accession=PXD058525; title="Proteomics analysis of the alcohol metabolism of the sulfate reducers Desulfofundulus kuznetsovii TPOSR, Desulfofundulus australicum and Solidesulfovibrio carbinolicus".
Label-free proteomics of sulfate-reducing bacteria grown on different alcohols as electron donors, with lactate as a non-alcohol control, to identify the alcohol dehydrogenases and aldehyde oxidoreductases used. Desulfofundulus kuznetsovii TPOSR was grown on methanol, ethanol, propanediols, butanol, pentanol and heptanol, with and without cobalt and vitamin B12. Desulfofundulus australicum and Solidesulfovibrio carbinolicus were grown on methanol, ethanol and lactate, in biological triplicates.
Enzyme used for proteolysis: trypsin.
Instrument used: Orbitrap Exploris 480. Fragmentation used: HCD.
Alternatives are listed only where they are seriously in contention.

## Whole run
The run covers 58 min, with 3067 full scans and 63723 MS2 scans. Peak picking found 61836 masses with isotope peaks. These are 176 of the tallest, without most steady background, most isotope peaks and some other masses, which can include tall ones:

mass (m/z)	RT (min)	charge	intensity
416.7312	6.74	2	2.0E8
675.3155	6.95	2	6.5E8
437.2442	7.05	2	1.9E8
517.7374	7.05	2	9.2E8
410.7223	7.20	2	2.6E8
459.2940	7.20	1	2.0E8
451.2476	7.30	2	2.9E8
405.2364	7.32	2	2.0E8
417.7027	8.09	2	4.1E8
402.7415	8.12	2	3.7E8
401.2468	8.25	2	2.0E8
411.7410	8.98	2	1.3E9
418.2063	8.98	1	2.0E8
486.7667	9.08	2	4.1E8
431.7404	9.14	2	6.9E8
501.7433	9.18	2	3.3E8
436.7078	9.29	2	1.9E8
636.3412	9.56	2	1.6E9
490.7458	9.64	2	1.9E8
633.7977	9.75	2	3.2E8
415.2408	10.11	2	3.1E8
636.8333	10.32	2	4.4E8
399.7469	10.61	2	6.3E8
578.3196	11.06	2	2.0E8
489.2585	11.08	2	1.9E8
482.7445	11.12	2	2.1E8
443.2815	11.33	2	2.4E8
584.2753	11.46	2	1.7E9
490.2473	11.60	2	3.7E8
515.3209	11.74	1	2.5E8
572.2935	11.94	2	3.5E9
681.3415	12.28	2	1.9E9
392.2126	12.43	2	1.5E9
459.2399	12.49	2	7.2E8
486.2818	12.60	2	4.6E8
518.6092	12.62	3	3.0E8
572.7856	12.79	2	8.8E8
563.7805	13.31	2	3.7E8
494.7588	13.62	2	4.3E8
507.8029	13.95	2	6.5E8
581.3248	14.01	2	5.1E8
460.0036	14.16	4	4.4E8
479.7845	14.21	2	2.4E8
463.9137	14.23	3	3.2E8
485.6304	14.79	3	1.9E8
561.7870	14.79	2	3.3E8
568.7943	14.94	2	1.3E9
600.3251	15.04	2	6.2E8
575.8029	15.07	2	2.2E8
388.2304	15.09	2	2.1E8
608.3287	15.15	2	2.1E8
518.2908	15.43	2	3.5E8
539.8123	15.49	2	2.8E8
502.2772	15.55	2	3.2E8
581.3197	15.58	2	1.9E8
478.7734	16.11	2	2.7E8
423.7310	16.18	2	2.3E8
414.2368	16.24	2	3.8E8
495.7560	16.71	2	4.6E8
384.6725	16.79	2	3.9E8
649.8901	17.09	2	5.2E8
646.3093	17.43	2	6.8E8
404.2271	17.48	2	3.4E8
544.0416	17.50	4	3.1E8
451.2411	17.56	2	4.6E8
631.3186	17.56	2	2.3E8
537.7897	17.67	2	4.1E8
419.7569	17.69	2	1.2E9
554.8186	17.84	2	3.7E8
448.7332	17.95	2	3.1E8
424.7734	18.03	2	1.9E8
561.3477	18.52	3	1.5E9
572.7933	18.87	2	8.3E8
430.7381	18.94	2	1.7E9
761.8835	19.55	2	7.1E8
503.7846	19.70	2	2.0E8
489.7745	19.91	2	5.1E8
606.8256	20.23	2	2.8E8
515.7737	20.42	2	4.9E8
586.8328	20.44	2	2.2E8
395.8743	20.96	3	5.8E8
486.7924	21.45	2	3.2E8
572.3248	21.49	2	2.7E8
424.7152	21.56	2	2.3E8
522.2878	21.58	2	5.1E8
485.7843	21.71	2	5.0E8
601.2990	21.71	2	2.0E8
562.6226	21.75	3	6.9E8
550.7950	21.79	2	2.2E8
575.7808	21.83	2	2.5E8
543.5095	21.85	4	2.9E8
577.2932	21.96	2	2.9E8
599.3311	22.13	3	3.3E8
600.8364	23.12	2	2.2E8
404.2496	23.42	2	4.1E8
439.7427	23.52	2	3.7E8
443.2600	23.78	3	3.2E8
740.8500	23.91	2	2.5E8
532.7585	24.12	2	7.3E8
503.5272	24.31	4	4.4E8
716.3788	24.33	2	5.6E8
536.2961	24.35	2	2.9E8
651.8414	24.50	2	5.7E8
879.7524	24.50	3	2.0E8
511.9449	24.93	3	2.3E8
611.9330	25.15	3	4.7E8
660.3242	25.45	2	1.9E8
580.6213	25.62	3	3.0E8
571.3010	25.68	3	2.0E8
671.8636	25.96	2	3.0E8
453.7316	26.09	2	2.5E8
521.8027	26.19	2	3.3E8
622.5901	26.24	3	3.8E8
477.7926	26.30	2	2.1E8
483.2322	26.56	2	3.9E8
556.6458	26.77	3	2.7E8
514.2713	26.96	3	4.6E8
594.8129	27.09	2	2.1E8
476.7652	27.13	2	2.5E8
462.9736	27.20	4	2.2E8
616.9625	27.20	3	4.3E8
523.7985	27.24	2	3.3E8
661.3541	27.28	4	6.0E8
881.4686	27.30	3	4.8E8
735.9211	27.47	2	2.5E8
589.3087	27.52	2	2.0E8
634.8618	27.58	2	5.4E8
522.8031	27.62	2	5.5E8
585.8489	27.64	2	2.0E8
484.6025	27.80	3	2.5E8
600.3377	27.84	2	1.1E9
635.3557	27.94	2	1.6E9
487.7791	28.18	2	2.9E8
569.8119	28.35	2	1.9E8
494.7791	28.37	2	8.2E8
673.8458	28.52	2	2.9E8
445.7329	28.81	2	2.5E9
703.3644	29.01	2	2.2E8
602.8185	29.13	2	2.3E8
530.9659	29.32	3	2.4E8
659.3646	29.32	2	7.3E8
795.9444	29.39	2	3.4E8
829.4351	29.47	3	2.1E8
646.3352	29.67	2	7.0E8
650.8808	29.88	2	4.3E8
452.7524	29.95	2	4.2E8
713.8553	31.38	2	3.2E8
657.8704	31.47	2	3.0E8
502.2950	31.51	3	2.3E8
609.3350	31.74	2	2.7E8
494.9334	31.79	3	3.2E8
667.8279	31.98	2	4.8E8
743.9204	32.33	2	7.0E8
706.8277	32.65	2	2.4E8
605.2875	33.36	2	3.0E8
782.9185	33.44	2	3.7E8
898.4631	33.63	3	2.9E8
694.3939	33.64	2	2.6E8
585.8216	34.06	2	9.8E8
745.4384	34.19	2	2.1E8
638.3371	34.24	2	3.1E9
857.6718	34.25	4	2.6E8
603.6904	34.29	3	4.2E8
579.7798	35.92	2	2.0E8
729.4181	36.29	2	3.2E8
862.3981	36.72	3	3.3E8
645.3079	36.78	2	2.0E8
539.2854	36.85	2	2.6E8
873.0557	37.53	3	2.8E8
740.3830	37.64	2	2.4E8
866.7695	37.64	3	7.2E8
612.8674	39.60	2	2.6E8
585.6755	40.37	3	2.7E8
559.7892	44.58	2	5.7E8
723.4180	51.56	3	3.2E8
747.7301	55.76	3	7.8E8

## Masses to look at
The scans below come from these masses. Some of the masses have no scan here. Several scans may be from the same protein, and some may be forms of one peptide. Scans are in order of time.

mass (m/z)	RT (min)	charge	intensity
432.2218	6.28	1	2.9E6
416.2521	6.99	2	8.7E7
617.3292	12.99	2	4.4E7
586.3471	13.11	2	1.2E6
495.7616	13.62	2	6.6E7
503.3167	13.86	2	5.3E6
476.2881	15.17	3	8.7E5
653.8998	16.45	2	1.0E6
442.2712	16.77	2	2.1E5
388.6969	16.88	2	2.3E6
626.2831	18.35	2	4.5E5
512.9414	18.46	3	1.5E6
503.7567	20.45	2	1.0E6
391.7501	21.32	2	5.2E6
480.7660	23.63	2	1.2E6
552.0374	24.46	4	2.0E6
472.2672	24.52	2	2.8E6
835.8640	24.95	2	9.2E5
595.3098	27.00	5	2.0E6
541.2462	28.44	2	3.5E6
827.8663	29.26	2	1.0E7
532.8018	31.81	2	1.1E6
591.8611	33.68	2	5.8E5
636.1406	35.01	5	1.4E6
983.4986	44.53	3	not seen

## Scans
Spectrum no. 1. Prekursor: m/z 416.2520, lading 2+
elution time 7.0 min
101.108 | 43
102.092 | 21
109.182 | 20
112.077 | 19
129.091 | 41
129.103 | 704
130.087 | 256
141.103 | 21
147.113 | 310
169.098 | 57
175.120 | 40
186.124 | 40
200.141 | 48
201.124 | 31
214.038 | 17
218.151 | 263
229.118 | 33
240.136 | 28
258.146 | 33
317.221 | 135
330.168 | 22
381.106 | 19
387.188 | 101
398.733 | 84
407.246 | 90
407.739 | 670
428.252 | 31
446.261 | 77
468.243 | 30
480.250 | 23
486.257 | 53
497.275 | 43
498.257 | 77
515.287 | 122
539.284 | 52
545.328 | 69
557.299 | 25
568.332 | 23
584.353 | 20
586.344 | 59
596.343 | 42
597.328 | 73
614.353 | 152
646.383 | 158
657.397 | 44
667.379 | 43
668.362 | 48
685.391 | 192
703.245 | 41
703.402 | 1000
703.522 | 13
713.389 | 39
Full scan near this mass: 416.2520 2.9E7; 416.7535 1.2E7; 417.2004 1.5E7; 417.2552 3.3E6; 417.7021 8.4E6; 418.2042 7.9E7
Peak annotations: 101.108: a1; 129.103: y1-18; 130.087: y1-17; 147.113: y1; 169.098: b2-17; 186.124: b2; 200.141: y2-18; 201.124: y2-17; 218.151: y2; 229.118: internal VE; 258.146: b5^2; 317.221: y3; 330.168: internal TVE; 387.188: internal GTVE; 407.246: precursor-18^2; 407.739: precursor-17^2; 428.252: y4-18; 446.261: y4; 497.275: b5-18; 498.257: b5-17; 515.287: b5; 545.328: y5; 596.343: b6-18; 597.328: b6-17; 614.353: b6; 646.383: y6; 657.397: a7; 667.379: b7-18; 668.362: b7-17; 685.391: b7; 703.402: y7
Putative peptide: KGTVEVAK, 99%
From: GAF domain-containing protein (C3Y92_13180, A0A4P6HLR5, Solidesulfovibrio carbinolicus)

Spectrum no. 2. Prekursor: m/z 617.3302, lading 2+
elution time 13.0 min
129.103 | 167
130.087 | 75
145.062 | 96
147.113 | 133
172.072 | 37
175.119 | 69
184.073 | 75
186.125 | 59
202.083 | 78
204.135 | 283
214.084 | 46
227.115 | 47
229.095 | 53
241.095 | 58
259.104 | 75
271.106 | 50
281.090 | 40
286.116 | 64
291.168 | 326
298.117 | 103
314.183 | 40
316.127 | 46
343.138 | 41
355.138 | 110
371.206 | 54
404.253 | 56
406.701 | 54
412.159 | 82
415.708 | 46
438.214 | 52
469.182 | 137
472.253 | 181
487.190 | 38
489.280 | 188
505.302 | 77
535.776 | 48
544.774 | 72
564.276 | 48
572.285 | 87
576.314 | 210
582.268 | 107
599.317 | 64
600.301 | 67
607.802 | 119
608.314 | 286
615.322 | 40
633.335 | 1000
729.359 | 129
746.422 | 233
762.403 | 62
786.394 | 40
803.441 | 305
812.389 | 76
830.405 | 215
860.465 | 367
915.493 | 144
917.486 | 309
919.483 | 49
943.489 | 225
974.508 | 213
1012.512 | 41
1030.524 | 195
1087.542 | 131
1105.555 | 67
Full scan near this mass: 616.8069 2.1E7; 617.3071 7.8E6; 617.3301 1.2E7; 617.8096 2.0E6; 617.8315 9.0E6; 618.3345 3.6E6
Peak annotations: 129.103: y1-18; 130.087: y1-17; 147.113: y1; 186.125: y2-18; 204.135: y2; 227.115: b2-17; 291.168: y3; 404.253: y4; 406.701: b7-18^2; 415.708: b7^2; 472.253: b4; 505.302: y5; 729.359: b6; 762.403: y7; 812.389: b7-18; 830.405: b7; 915.493: a8; 943.489: b8; 1012.512: b9-18; 1030.524: b9; 1087.542: b10
Putative peptide: SRIDQETLSGK, 99%
From: GAF domain-containing protein (C3Y92_13180, A0A4P6HLR5, Solidesulfovibrio carbinolicus)

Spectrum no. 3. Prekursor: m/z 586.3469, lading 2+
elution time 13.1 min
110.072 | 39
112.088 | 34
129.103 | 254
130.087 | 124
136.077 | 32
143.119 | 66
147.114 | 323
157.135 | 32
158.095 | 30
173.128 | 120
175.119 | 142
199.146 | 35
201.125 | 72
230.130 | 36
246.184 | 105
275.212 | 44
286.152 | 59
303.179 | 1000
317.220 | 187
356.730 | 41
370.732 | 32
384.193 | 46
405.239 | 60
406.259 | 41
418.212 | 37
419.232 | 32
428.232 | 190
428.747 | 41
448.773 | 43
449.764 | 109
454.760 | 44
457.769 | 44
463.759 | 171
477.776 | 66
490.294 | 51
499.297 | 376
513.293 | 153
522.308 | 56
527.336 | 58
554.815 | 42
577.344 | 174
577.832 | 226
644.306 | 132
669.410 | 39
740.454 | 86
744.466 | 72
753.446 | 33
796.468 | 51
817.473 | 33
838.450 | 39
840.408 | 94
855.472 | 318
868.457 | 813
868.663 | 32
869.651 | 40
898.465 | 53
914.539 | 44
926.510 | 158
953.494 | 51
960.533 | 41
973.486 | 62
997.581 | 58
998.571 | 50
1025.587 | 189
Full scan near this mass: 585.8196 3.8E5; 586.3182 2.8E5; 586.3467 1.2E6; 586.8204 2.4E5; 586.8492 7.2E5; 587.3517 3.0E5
Peak annotations: 112.088: Imm-R-17; 129.103: y1-18; 130.087: y1-17; 147.114: y1; 173.128: a2; 201.125: b2; 246.184: y2; 317.220: y3; 419.232: b8-18^2; 463.759: b9^2; 477.776: y9-17^2; 513.293: b10^2; 577.344: precursor-18^2; 577.832: precursor-17^2; 838.450: b8-17; 855.472: b8; 926.510: b9; 997.581: a10; 1025.587: b10
Putative peptide: ISLRVNDGAVK, 35%; alternatively ISLRVNGDAVK, 10%
From: Formate/nitrite transporter (SAMN02745219_03257, A0A1M6LVZ4, Desulfofundulus thermosubterraneus), if the peptide is right

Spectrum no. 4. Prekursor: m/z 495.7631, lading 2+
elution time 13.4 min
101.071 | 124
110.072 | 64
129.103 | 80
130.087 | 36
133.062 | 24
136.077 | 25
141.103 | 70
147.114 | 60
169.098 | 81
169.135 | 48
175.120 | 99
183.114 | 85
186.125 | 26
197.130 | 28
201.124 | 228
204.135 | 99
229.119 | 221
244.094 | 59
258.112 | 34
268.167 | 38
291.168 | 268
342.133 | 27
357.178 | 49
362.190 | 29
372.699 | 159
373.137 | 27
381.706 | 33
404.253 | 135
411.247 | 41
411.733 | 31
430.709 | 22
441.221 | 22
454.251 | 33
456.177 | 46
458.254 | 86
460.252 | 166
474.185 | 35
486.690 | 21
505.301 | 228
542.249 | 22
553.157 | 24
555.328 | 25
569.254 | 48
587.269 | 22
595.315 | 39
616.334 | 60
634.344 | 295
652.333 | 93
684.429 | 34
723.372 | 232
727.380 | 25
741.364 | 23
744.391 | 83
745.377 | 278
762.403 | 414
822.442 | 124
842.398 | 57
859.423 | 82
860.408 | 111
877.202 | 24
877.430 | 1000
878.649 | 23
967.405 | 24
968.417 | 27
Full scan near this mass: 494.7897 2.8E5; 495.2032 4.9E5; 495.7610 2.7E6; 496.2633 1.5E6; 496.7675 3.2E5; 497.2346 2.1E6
Against scan 2, this peptide measures about 243.13 Da lighter. Shared peaks include that scan's y1, y2, y3, y4, y5 and y7. Moved by the same mass: that scan's b4 to 229.119 (b2 here), b7 to 587.269 (b5 here).
Peak annotations: 101.071: Imm-Q; 129.103: y1-18; 130.087: y1-17; 147.114: y1; 186.125: y2-18; 201.124: a2; 204.135: y2; 229.119: b2; 244.094: internal DQ; 258.112: internal QE; 291.168: y3; 357.178: b3; 372.699: y7-18^2; 373.137: internal DQE; 381.706: y7^2; 404.253: y4; 430.709: y8-17^2; 474.185: internal DQET; 505.301: y5; 569.254: b5-18; 587.269: b5; 616.334: y6-18; 634.344: y6; 744.391: y7-18; 745.377: y7-17; 762.403: y7; 859.423: y8-18; 860.408: y8-17; 877.430: y8
Putative peptide: IDQETLSGK, 99%
From: GAF domain-containing protein (C3Y92_13180, A0A4P6HLR5, Solidesulfovibrio carbinolicus)
Probable co-eluting peptide: APVAGHPWR (2+, m/z 495.77): 169.098: b2; 175.120: y1; 268.167: b3; 458.254: y3; 595.315: y4; 652.333: y5; 723.372: y6; 822.442: y7

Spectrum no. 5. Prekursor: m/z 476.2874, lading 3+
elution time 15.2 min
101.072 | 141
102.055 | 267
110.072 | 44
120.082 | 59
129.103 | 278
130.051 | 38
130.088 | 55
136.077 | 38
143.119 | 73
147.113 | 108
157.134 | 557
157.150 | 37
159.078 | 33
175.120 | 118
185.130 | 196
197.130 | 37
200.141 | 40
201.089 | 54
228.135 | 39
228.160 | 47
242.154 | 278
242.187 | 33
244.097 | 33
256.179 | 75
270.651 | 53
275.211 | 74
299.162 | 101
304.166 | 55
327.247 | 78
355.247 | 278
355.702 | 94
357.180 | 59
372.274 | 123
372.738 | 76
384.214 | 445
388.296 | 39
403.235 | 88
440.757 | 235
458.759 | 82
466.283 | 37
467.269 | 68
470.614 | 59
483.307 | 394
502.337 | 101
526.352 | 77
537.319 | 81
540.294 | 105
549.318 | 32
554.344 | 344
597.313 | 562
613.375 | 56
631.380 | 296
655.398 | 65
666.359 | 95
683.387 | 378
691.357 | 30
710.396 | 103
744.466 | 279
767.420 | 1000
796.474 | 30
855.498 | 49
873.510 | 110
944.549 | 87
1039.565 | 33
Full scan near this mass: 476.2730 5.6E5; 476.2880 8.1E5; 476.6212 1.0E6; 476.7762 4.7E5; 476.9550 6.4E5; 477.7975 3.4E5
Peak annotations: 101.072: Imm-Q; 102.055: Imm-E; 120.082: b2-17^2; 129.103: y1-18; 130.088: y1-17; 147.113: y1; 242.154: b4^2; 256.179: b2; 275.211: y2; 327.247: a3; 355.247: b3; 357.180: internal IEN; 372.738: y6^2; 388.296: y3; 466.283: b4-17; 470.614: precursor-17^3; 483.307: b4; 502.337: y4; 526.352: a5; 537.319: b5-17; 554.344: b5; 613.375: y5-18; 631.380: y5; 666.359: b6-17; 683.387: b6; 744.466: y6; 796.474: b7; 855.498: y7-18; 873.510: y7; 944.549: y8; 1039.565: b9
Putative peptide: RVVQAEIENLKK, 99%
From: Glutamate synthase (NADPH/NADH) small chain (SAMN02745218_01905, A0A1M5AHX4, Desulfofundulus australicus)
Probable co-eluting peptide: ALGLGHVER (2+, m/z 476.27): 175.120: y1; 185.130: b2; 304.166: y2; 403.235: y3; 540.294: y4; 549.318: b6; 597.313: y5; 710.396: y6; 767.420: y7

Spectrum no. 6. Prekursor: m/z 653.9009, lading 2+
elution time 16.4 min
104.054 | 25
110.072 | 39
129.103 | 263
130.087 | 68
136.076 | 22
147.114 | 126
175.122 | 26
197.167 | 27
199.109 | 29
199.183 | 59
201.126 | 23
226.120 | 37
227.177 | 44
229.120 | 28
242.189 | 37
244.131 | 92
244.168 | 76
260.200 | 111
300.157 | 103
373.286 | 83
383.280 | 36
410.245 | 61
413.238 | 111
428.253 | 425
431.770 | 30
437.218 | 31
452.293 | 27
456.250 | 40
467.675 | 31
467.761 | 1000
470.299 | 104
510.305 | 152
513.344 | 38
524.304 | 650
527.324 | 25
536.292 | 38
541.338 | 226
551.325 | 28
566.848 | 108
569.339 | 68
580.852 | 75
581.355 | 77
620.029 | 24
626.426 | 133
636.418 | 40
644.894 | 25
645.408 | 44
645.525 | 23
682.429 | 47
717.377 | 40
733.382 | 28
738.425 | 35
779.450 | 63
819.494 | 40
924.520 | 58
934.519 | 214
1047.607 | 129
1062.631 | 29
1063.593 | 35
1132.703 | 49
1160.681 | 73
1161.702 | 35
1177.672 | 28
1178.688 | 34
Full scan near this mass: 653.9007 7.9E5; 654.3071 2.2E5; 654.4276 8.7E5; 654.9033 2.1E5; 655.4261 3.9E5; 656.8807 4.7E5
Peak annotations: 110.072: Imm-H; 129.103: y1-18; 130.087: y1-17; 147.114: y1; 199.109: internal PT; 199.183: a2; 201.126: internal DL-28; 227.177: b2; 229.120: internal DL; 242.189: y2-18; 260.200: y2; 300.157: internal PTT; 373.286: y3; 383.280: b3; 410.245: b7^2; 437.218: internal PTTH; 467.761: b8^2; 470.299: y4-18; 524.304: b9^2; 580.852: b10^2; 581.355: b10^2+i; 644.894: precursor-18^2; 682.429: b6; 819.494: b7; 924.520: y8; 934.519: b8; 1047.607: b9; 1062.631: y9-18; 1063.593: y9-17; 1160.681: b10
Putative peptide: ILRPTTHDLIK, 99%
From: tRNA (adenine(58)-N(1))-methyltransferase TrmI (C3Y92_07690, A0A4P6HKH0, Solidesulfovibrio carbinolicus)

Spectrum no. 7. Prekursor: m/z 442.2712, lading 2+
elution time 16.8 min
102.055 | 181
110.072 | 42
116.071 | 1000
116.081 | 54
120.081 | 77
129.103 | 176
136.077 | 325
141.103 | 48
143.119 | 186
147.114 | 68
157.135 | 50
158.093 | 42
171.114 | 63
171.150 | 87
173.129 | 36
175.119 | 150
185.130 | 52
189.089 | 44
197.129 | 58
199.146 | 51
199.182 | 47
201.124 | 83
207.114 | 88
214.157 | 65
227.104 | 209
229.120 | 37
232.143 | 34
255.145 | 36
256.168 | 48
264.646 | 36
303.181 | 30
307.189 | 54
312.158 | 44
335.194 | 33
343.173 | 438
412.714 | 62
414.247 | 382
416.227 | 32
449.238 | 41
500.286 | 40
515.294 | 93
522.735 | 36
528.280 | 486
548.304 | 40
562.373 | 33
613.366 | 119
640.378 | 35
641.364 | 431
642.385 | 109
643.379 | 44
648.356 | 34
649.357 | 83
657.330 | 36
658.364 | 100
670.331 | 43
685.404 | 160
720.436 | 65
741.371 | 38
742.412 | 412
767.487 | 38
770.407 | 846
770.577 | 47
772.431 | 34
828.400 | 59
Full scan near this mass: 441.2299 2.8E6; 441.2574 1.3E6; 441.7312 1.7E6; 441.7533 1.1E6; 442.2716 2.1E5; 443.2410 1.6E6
Peak annotations: 158.093: y1-17; 171.150: a2; 175.119: y1; 199.146: b2; 255.145: y2-17; 256.168: b3; 416.227: y4; 515.294: y5; 685.404: y7
Putative peptide: VVGIVGSPR, 60%
From: Multimeric flavodoxin WrbA (SAMN02745218_02192, A0A1M5BG09, Desulfofundulus australicus), if the peptide is right

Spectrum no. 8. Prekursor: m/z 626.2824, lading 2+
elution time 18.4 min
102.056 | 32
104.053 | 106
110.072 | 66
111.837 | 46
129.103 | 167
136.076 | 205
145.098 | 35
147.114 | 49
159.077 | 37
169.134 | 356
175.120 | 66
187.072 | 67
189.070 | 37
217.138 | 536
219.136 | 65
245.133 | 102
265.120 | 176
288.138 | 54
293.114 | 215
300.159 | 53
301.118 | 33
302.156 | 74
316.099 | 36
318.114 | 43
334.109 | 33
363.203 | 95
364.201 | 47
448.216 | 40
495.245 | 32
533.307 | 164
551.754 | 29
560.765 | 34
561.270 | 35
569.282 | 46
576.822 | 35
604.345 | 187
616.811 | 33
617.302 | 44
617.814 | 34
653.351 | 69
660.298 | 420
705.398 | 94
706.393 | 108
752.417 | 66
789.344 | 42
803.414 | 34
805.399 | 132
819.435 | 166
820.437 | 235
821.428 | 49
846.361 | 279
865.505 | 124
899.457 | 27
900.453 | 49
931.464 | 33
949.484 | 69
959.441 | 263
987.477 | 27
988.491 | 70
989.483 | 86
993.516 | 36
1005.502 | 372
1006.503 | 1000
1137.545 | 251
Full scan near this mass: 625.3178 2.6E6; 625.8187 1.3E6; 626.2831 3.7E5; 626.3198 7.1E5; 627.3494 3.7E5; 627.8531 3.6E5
Peak annotations: 102.056: Imm-E; 136.076: Imm-Y; 175.120: y1; 265.120: a2; 293.114: b2; 300.159: internal ELG; 448.216: y4; 660.298: y6; 789.344: y7; 846.361: y8; 959.441: y9
Putative peptide: YELGEPDESGR, 99%
From: Glutamate synthase (NADPH/NADH) small chain (SAMN02745218_01905, A0A1M5AHX4, Desulfofundulus australicus)
Probable co-eluting peptide: VGMVLVHNGVAR (2+, m/z 626.36): 288.138: b3; 653.351: y6; 752.417: y7; 865.505: y8

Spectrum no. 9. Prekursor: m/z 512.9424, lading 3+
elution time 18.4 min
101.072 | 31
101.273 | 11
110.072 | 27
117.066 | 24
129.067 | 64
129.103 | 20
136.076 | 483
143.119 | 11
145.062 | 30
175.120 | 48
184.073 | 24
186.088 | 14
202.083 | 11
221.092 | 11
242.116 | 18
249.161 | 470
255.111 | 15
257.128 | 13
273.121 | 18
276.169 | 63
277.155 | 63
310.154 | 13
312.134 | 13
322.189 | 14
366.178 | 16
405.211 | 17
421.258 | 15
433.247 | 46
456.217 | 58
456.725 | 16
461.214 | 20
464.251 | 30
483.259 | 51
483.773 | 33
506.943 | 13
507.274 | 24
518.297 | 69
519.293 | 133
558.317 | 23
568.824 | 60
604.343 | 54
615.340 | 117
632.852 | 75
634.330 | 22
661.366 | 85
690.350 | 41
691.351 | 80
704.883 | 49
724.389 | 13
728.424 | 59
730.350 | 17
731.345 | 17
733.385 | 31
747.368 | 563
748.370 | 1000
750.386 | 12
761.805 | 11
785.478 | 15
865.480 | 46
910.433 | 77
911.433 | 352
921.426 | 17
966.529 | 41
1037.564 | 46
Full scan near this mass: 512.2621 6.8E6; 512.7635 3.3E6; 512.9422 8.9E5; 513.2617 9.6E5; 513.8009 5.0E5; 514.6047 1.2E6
Peak annotations: 101.072: a2; 110.072: Imm-H; 129.067: b2; 175.120: y1; 184.073: internal GSG-18; 186.088: internal GGA; 202.083: internal GSG; 255.111: b4-18; 273.121: b4; 310.154: internal ATH; 312.134: b5-18; 322.189: y2; 421.258: y3; 433.247: y7^2; 483.773: y8^2; 506.943: precursor-18^3; 519.293: y9^2; 558.317: y4; 568.824: y10^2; 604.343: y11^2; 615.340: y5; 632.852: y12^2; 661.366: y13^2; 704.883: y14^2; 724.389: y15-18^2; 728.424: y6; 733.385: y15^2; 865.480: y7; 966.529: y8; 1037.564: y9
Putative peptide: AGSGGAVATHIGHVFR, 99%
From: tRNA (adenine(58)-N(1))-methyltransferase TrmI (C3Y92_07690, A0A4P6HKH0, Solidesulfovibrio carbinolicus)
Probable co-eluting peptide: LYGGDLETR (2+, m/z 512.26): 276.169: y2; 277.155: b2; 405.211: y3; 518.297: y4; 690.350: y6; 747.368: y7; 910.433: y8

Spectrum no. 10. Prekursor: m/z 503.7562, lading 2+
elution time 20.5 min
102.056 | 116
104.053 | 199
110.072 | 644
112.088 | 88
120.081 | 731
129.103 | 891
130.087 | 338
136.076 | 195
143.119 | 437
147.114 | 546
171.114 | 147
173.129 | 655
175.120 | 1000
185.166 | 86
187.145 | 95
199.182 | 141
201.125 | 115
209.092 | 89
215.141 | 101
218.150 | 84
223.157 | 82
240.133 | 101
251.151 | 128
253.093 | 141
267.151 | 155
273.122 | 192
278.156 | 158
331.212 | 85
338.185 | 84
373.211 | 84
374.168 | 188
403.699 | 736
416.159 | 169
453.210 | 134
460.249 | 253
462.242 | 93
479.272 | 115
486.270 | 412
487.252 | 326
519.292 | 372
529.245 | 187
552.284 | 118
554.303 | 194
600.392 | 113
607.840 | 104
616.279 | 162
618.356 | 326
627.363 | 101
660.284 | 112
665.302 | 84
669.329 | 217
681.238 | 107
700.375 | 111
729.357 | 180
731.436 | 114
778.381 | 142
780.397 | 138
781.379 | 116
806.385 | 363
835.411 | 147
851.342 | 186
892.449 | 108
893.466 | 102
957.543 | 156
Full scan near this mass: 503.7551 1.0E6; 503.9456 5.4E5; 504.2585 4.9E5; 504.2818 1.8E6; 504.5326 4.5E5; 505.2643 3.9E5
Peak annotations: 104.053: Imm-M; 110.072: Imm-H; 129.103: y1-18; 130.087: y1-17; 136.076: Imm-Y; 147.114: y1; 173.129: a2; 201.125: b2; 278.156: y2; 338.185: b3; 403.699: y6^2; 416.159: internal HDY; 453.210: b4; 460.249: y7^2; 529.245: internal IHDY; 554.303: y4; 616.279: b5; 669.329: y5; 729.357: b6; 806.385: y6
Putative peptide: SIHDYLMK, 99%
From: Glutamate synthase (NADPH/NADH) small chain (SAMN02745218_01905, A0A1M5AHX4, Desulfofundulus australicus)

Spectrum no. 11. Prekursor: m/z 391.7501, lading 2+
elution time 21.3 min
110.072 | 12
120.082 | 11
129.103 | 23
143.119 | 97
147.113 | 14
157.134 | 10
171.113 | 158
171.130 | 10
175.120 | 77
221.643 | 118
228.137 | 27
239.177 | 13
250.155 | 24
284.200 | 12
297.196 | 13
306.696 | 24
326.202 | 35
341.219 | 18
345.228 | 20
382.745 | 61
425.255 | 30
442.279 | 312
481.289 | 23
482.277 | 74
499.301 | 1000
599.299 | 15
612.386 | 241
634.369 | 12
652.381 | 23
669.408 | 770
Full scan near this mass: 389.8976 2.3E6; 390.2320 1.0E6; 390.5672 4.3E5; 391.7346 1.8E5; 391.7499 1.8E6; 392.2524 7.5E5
Peak annotations: 143.119: a2; 171.113: b2; 175.120: y1; 221.643: y4^2; 228.137: internal GIG; 250.155: y5^2; 284.200: b3; 306.696: y6^2; 341.219: b4; 345.228: y3; 382.745: precursor-18^2; 425.255: y4-17; 442.279: y4; 482.277: y5-17; 499.301: y5; 612.386: y6; 652.381: y7-17; 669.408: y7
Putative peptide: LGIGPGIR, 99%
From: tRNA (adenine(58)-N(1))-methyltransferase TrmI (C3Y92_07690, A0A4P6HKH0, Solidesulfovibrio carbinolicus)

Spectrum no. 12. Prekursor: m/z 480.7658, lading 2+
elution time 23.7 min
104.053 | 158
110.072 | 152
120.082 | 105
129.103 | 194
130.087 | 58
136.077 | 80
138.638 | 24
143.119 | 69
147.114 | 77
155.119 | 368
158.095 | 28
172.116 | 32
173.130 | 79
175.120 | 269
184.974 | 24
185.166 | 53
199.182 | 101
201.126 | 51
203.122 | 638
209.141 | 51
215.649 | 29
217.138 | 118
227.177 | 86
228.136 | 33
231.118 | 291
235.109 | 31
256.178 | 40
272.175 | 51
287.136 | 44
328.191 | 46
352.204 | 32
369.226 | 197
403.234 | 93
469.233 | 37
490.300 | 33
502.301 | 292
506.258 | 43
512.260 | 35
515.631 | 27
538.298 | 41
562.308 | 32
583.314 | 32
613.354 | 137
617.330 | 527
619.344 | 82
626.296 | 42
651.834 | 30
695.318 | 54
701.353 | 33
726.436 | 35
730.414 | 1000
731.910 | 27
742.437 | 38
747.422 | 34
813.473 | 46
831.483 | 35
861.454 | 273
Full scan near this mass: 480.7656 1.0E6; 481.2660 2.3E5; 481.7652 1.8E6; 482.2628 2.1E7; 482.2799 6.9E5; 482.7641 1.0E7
Peak annotations: 104.053: Imm-M; 158.095: y1-17; 175.120: y1; 203.122: a2; 231.118: b2; 287.136: y2-17; 328.191: internal IDV; 403.234: y3; 502.301: y4; 617.330: y5; 730.414: y6; 861.454: y7
Putative peptide: VMIDVVER, 99%
From: L-serine dehydratase (C3Y92_13830, A0A4P6HM05, Solidesulfovibrio carbinolicus)
Probable co-eluting peptide: NPQTNASIMLPPR (3+, m/z 480.26): 272.175: y2; 369.226: y3; 613.354: y5; 626.296: b6; 726.436: y6; 813.473: y7

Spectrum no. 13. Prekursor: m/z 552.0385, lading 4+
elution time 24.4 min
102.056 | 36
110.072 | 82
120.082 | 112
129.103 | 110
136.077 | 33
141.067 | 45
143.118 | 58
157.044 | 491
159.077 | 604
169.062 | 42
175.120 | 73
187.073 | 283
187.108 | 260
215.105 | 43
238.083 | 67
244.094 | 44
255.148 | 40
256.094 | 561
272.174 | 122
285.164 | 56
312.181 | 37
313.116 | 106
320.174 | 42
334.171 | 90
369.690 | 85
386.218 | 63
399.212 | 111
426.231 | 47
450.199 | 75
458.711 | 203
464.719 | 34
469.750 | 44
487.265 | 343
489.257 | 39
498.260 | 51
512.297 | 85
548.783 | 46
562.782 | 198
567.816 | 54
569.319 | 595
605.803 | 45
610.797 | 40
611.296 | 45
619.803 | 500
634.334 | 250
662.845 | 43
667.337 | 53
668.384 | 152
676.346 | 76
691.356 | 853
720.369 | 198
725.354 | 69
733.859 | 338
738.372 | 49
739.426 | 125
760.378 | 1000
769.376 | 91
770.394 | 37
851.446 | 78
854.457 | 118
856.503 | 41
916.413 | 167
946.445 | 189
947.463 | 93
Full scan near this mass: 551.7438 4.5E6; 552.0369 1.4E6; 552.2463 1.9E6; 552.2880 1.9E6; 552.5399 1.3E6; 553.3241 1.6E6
Peak annotations: 102.056: Imm-E; 110.072: Imm-H; 120.082: Imm-F; 159.077: internal GE-28; 169.062: internal GE-18; 175.120: y1; 187.073: internal GE; 244.094: internal EN; 285.164: y5^2; 312.181: y2; 334.171: b5^2; 369.690: b6^2; 399.212: y3; 426.231: b7^2; 469.750: b8^2; 489.257: b9-18^2; 498.260: b9^2; 512.297: y4; 562.782: b10^2; 569.319: y5; 610.797: b11-18^2; 611.296: b11-17^2; 619.803: b11^2; 634.334: y12^2; 667.337: b5; 668.384: y6; 676.346: b12^2; 720.369: b6-18; 725.354: b13-17^2; 733.859: b13^2; 738.372: b6; 739.426: y7; 760.378: b14-18^2; 769.376: b14^2; 854.457: y8
Putative peptide: RPEFHALSGENLDAVGLSHR, 99%
From: tRNA (adenine(58)-N(1))-methyltransferase TrmI (C3Y92_07690, A0A4P6HKH0, Solidesulfovibrio carbinolicus)

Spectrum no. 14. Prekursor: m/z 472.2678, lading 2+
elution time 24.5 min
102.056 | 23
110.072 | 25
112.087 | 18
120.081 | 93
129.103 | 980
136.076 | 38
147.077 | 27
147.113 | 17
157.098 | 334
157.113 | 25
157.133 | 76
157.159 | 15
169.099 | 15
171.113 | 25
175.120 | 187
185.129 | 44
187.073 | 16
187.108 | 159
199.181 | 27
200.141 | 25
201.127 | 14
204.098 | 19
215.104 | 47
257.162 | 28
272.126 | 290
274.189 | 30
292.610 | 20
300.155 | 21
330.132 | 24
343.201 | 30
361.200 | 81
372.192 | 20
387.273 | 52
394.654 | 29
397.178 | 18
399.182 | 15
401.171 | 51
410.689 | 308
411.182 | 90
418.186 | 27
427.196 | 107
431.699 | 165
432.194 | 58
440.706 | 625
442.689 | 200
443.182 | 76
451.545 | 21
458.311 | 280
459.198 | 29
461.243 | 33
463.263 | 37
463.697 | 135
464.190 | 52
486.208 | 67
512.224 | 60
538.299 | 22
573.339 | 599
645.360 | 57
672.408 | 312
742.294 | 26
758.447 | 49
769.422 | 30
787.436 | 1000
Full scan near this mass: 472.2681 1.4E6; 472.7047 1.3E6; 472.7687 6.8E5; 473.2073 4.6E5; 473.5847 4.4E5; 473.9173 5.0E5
Peak annotations: 112.087: Imm-R-17; 129.103: a2; 157.098: b2; 157.133: internal AI-28; 175.120: y1; 185.129: internal AI; 187.073: internal DA; 187.108: internal VD-28; 215.104: internal VD; 257.162: y2-17; 272.126: b3; 274.189: y2; 300.155: internal DAI; 330.132: internal DVD; 387.273: y3; 401.171: internal DVDA; 458.311: y4; 463.263: precursor-18^2; 573.339: y5; 672.408: y6; 787.436: y7
Putative peptide: GVDVDAIVR, 99%
From: 23S rRNA (Guanosine(2251)-2'-O)-methyltransferase RlmB (C3Y92_03130, A0A4P6HQK9, Solidesulfovibrio carbinolicus)

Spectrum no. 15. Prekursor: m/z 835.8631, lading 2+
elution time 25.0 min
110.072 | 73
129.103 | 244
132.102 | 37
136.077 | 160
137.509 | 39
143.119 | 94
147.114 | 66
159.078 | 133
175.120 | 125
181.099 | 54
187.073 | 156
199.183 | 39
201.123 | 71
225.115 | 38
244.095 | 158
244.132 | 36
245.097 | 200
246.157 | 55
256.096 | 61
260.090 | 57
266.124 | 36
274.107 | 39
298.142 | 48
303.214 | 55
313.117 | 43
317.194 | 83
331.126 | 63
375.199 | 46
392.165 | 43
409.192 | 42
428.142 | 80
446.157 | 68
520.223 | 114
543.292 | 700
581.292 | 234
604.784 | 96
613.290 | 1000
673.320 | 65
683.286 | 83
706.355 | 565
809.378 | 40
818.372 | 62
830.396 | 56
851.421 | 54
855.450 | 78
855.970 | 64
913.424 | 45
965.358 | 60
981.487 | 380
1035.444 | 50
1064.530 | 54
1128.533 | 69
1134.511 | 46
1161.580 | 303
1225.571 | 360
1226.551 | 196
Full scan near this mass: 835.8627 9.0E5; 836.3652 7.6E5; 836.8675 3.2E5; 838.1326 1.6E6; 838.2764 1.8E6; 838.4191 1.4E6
Peak annotations: 136.077: Imm-Y; 159.078: a2; 175.120: y1; 187.073: b2; 244.095: b3; 245.097: internal PM(ox); 246.157: y2; 260.090: internal GSD; 298.142: internal PEA; 313.117: b4-18; 317.194: y3; 331.126: b4; 392.165: internal PM(ox)F; 409.192: y7-17^2; 428.142: b5-18; 446.157: b5; 520.223: internal PM(ox)FQ; 543.292: y5; 581.292: y10-64^2; 604.784: y10-17^2; 613.290: y10^2; 683.286: internal PM(ox)FQY; 706.355: y6; 965.358: b9; 981.487: y8; 1128.533: y9; 1161.580: y10-64; 1225.571: y10
Putative peptide: DAGSDPM(ox)FQYPEAAR, 99%
From: GAF domain-containing protein (C3Y92_13180, A0A4P6HLR5, Solidesulfovibrio carbinolicus)

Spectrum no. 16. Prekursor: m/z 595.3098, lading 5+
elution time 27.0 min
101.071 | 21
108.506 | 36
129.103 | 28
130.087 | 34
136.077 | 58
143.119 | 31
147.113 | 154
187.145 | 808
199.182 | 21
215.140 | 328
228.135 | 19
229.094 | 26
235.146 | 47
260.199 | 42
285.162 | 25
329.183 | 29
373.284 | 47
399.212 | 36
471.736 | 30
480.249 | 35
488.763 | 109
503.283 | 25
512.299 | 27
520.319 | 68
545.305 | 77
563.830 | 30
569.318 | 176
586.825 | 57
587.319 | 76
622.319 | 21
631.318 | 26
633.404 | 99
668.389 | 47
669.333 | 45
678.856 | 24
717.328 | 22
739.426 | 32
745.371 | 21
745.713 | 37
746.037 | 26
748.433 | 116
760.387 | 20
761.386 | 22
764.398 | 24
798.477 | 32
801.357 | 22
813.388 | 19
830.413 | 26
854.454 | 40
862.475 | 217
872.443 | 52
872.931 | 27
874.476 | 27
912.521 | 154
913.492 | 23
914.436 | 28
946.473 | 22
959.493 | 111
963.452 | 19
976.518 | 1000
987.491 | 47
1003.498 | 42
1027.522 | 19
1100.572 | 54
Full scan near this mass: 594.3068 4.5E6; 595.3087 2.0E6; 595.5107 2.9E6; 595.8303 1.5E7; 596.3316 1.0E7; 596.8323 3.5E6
Relative to scan 13, this peptide measures about 767.39 Da heavier. The peaks in common include that scan's y3, y4, y5, y5^2, y6, y7 and y8. Shifted by that mass, divided by the ion's charge: scan 13's b10^2 to 946.473 (b16^2 here), b11^2 to 1003.498 (b17^2 here).
Peak annotations: 136.077: Imm-Y; 235.146: a2; 285.162: y5^2; 399.212: y3; 512.299: y4; 569.318: y5; 631.318: b16^3; 668.389: y6; 669.333: b17^3; 739.426: y7; 745.371: b19^3; 761.386: y15-17^2; 854.454: y8; 946.473: b16^2; 1003.498: b17^2
Putative peptide: VYTFEKRPEFHALSGENLDAVGLSHR, 90%
From: tRNA (adenine(58)-N(1))-methyltransferase TrmI (C3Y92_07690, A0A4P6HKH0, Solidesulfovibrio carbinolicus)

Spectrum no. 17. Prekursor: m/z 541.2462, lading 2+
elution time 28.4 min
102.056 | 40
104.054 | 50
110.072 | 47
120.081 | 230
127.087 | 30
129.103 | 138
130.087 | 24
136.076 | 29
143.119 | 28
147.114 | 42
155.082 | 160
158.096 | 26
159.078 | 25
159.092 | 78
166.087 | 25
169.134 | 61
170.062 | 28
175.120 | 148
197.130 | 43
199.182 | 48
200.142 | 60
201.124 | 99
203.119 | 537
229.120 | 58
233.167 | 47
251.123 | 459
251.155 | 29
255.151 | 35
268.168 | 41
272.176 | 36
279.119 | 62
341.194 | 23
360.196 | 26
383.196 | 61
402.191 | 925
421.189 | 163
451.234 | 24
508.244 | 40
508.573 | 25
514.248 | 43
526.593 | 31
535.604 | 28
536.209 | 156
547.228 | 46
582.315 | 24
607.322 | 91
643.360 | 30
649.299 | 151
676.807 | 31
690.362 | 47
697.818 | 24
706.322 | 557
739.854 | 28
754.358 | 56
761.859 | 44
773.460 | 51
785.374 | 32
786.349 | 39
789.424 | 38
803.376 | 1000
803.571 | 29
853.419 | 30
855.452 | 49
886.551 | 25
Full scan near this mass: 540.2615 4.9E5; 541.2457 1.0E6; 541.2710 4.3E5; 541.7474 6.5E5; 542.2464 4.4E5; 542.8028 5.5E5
Peak annotations: 104.054: Imm-M; 120.081: Imm-F; 127.087: internal PG-28; 155.082: internal PG; 175.120: y1; 201.124: internal LD-28; 229.120: internal LD; 251.123: a2; 268.168: internal PGL; 279.119: b2; 383.196: internal PGLD; 402.191: y7^2; 421.189: y3; 649.299: y5; 706.322: y6; 786.349: y7-17; 803.376: y7
Putative peptide: FMPGLDMDR, 99%
From: 23S rRNA (Guanosine(2251)-2'-O)-methyltransferase RlmB (C3Y92_03130, A0A4P6HQK9, Solidesulfovibrio carbinolicus)

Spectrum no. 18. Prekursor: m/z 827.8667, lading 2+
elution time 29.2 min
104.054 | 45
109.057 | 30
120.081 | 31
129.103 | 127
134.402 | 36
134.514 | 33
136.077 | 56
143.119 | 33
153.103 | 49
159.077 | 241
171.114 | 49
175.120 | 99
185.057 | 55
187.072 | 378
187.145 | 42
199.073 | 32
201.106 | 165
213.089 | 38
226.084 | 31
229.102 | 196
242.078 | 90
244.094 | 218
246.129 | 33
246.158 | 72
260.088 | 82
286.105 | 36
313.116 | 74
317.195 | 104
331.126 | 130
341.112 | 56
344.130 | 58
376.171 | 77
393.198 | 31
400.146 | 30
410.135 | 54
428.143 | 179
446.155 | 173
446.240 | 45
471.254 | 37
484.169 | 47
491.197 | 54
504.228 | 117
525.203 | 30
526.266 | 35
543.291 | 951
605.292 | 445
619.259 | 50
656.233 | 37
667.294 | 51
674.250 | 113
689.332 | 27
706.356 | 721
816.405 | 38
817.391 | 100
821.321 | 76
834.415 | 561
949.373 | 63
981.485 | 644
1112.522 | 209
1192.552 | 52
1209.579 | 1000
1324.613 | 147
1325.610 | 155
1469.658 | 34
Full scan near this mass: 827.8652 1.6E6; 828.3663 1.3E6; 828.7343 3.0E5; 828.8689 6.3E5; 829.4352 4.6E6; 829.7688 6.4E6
Compared with scan 15, the neutral mass is about 15.99 Da lighter. The peaks in common include that scan's b4, b5, y1, y2, y3, y5, y6 and y8. Shifted by that mass, divided by the ion's charge: that scan's b9 to 949.373, y9 to 1112.522, y10 to 1209.579, y10^2 to 605.292.
Peak annotations: 104.054: Imm-M; 120.081: Imm-F; 136.077: Imm-Y; 159.077: a2; 175.120: y1; 187.072: b2; 201.106: internal PM-28; 213.089: internal DP; 226.084: b3-18; 229.102: internal PM; 242.078: internal GSD-18; 244.094: b3; 246.158: y2; 260.088: internal GSD; 313.116: b4-18; 317.195: y3; 331.126: b4; 344.130: internal DPM; 376.171: internal PMF; 428.143: b5-18; 446.155: b5; 446.240: y4; 491.197: internal DPMF; 504.228: internal PMFQ; 525.203: b6-18; 526.266: y5-17; 543.291: y5; 605.292: y10^2; 656.233: b7-18; 667.294: internal PMFQY; 674.250: b7; 689.332: y6-17; 706.356: y6; 816.405: y7-18; 817.391: y7-17; 821.321: b8; 834.415: y7; 949.373: b9; 981.485: y8; 1112.522: y9; 1192.552: y10-17; 1209.579: y10; 1324.613: y11; 1325.610: y11+i
Putative peptide: DAGSDPMFQYPEAAR, 99%
From: GAF domain-containing protein (C3Y92_13180, A0A4P6HLR5, Solidesulfovibrio carbinolicus)

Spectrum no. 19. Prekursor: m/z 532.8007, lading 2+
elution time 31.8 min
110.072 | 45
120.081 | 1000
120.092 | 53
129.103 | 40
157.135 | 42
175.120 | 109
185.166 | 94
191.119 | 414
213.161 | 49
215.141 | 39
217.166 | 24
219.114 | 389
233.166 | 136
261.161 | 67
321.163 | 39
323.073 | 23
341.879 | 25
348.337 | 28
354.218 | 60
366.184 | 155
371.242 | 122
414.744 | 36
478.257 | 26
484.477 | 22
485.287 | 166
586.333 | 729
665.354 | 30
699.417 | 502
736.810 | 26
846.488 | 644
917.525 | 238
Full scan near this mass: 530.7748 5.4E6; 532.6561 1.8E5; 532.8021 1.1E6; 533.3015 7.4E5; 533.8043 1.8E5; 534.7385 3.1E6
Peak annotations: 120.081: Imm-F; 175.120: y1; 191.119: a2; 215.141: internal LT; 219.114: b2; 233.166: internal FL-28; 261.161: internal FL; 354.218: y3-17; 366.184: b3; 371.242: y3; 414.744: y7-18^2; 485.287: y4; 586.333: y5; 699.417: y6; 846.488: y7; 917.525: y8
Putative peptide: FAFLTNPVR, 99%
From: Glutamate synthase (NADPH/NADH) small chain (SAMN02745218_01905, A0A1M5AHX4, Desulfofundulus australicus)

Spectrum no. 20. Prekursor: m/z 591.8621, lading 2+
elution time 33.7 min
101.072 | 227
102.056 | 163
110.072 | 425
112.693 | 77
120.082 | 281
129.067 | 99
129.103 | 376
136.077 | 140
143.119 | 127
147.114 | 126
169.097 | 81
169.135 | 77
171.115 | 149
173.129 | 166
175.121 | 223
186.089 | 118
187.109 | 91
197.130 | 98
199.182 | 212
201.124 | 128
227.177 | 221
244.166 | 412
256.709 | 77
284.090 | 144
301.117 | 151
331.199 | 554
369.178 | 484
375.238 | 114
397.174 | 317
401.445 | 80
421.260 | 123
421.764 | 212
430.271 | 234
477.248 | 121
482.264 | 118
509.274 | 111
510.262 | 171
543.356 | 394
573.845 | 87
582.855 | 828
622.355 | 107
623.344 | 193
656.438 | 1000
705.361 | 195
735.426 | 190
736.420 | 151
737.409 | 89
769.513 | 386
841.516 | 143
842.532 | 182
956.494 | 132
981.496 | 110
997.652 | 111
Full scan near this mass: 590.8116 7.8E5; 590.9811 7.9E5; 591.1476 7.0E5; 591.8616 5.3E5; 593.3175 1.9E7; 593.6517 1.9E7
Peak annotations: 101.072: a1; 129.103: y1-18; 147.114: y1; 186.089: b2; 187.109: internal VS; 199.182: internal LI-28; 227.177: internal LI; 244.166: y2; 284.090: b3-17; 301.117: b3; 331.199: y3; 397.174: b4-17; 430.271: y4; 509.274: b5-18; 510.262: b5-17; 543.356: y5; 582.855: precursor-18^2; 622.355: b6-18; 623.344: b6-17; 656.438: y6; 736.420: b7-17; 769.513: y7; 997.652: y9
Putative peptide: QGDLILLVSPK, 99%
From: tRNA (adenine(58)-N(1))-methyltransferase TrmI (C3Y92_07690, A0A4P6HKH0, Solidesulfovibrio carbinolicus)

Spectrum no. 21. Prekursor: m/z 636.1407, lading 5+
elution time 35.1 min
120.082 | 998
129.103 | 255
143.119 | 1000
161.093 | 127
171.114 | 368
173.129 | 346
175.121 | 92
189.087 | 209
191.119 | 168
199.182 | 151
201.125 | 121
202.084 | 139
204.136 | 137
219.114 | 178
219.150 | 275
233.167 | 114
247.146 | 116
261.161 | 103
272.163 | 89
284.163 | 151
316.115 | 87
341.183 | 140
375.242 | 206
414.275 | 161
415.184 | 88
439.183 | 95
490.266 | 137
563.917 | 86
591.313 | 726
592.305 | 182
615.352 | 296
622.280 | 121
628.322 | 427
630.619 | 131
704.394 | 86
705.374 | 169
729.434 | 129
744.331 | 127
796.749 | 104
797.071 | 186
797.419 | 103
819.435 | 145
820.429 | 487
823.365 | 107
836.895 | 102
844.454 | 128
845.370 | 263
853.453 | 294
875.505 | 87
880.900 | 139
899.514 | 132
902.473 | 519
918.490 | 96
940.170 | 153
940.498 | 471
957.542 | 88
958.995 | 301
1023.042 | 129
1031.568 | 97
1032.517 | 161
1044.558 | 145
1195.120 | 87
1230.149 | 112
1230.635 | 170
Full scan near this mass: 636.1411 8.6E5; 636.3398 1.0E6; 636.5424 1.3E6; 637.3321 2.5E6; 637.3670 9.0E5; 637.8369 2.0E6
Peak annotations: no assignments
Putative peptide: not identified

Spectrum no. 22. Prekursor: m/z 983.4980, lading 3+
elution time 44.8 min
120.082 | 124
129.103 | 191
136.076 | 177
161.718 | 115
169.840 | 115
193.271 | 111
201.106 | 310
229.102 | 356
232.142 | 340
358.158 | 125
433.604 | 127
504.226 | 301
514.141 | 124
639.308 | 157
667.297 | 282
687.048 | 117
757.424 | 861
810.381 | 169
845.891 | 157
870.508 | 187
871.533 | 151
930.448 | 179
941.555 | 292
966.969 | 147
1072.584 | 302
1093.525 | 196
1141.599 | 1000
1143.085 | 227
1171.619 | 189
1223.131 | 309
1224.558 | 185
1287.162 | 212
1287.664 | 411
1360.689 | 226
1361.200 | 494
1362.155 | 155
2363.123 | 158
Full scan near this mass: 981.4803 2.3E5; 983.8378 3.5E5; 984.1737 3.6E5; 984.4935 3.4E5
Peak annotations: 120.082: Imm-F; 136.076: Imm-Y; 201.106: a2; 229.102: b2; 232.142: y2; 358.158: b3-18; 504.226: b4; 667.297: b5; 757.424: y7; 810.381: b14^2; 845.891: b15^2; 870.508: y8; 930.448: b17-17^2; 941.555: y9; 1072.584: y10; 1141.599: y22^2; 1223.131: y23^2; 1287.162: y24^2; 1287.664: y24^2+i; 1360.689: y25^2; 1361.200: y25^2+i
Putative peptide: PMFQYPEAAREEGIASVMALPLTVDGR, 90%
From: GAF domain-containing protein (C3Y92_13180, A0A4P6HLR5, Solidesulfovibrio carbinolicus)

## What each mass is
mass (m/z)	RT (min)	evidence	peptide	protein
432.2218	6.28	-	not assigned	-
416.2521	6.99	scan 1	KGTVEVAK	GAF domain-containing protein (A0A4P6HLR5)
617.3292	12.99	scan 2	SRIDQETLSGK	GAF domain-containing protein (A0A4P6HLR5)
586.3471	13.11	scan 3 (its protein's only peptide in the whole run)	ISLRVNDGAVK (only a guess)	Formate/nitrite transporter (A0A1M6LVZ4), if the peptide is right (rests on one peptide)
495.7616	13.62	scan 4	IDQETLSGK	GAF domain-containing protein (A0A4P6HLR5)
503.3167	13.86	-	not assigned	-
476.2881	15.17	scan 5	RVVQAEIENLKK	Glutamate synthase (NADPH/NADH) small chain (A0A1M5AHX4)
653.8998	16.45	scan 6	ILRPTTHDLIK	tRNA (adenine(58)-N(1))-methyltransferase TrmI (A0A4P6HKH0)
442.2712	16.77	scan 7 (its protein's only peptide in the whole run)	VVGIVGSPR (uncertain)	Multimeric flavodoxin WrbA (A0A1M5BG09), if the peptide is right (rests on one peptide)
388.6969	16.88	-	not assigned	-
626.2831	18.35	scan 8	YELGEPDESGR	Glutamate synthase (NADPH/NADH) small chain (A0A1M5AHX4)
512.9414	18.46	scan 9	AGSGGAVATHIGHVFR	tRNA (adenine(58)-N(1))-methyltransferase TrmI (A0A4P6HKH0)
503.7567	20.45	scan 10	SIHDYLMK	Glutamate synthase (NADPH/NADH) small chain (A0A1M5AHX4)
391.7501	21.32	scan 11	LGIGPGIR	tRNA (adenine(58)-N(1))-methyltransferase TrmI (A0A4P6HKH0)
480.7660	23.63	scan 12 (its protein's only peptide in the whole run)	VMIDVVER	L-serine dehydratase (A0A4P6HM05) (rests on one peptide)
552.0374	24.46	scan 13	RPEFHALSGENLDAVGLSHR	tRNA (adenine(58)-N(1))-methyltransferase TrmI (A0A4P6HKH0)
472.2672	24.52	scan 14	GVDVDAIVR	23S rRNA (Guanosine(2251)-2'-O)-methyltransferase RlmB (A0A4P6HQK9)
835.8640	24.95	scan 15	DAGSDPM(ox)FQYPEAAR	GAF domain-containing protein (A0A4P6HLR5)
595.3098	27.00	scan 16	VYTFEKRPEFHALSGENLDAVGLSHR	tRNA (adenine(58)-N(1))-methyltransferase TrmI (A0A4P6HKH0)
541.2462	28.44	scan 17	FMPGLDMDR	23S rRNA (Guanosine(2251)-2'-O)-methyltransferase RlmB (A0A4P6HQK9)
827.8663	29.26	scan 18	DAGSDPMFQYPEAAR	GAF domain-containing protein (A0A4P6HLR5)
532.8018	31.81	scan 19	FAFLTNPVR	Glutamate synthase (NADPH/NADH) small chain (A0A1M5AHX4)
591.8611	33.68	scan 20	QGDLILLVSPK	tRNA (adenine(58)-N(1))-methyltransferase TrmI (A0A4P6HKH0)
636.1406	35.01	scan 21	not assigned	-
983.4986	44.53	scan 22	PMFQYPEAAREEGIASVMALPLTVDGR	GAF domain-containing protein (A0A4P6HLR5)

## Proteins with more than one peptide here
- Scans 1, 2, 4, 15, 18 and 22: 5 peptides of GAF domain-containing protein (C3Y92_13180, A0A4P6HLR5, Solidesulfovibrio carbinolicus). These scans cover residues 72-90 and 96-127 of its 186 residues.
- Scans 5, 8, 10 and 19: 4 peptides of Glutamate synthase (NADPH/NADH) small chain (SAMN02745218_01905, A0A1M5AHX4, Desulfofundulus australicus). These scans cover residues 194-205, 339-347, 364-374 and 459-466 of its 469 residues.
- Scans 6, 9, 11, 13, 16 and 20: 6 peptides of tRNA (adenine(58)-N(1))-methyltransferase TrmI (C3Y92_07690, A0A4P6HKH0, Solidesulfovibrio carbinolicus). These scans cover residues 3-13, 42-68, 89-96 and 121-146 of its 302 residues.
- Scans 14 and 17: 2 peptides of 23S rRNA (Guanosine(2251)-2'-O)-methyltransferase RlmB (C3Y92_03130, A0A4P6HQK9, Solidesulfovibrio carbinolicus). These scans cover residues 29-37 and 48-56 of its 243 residues.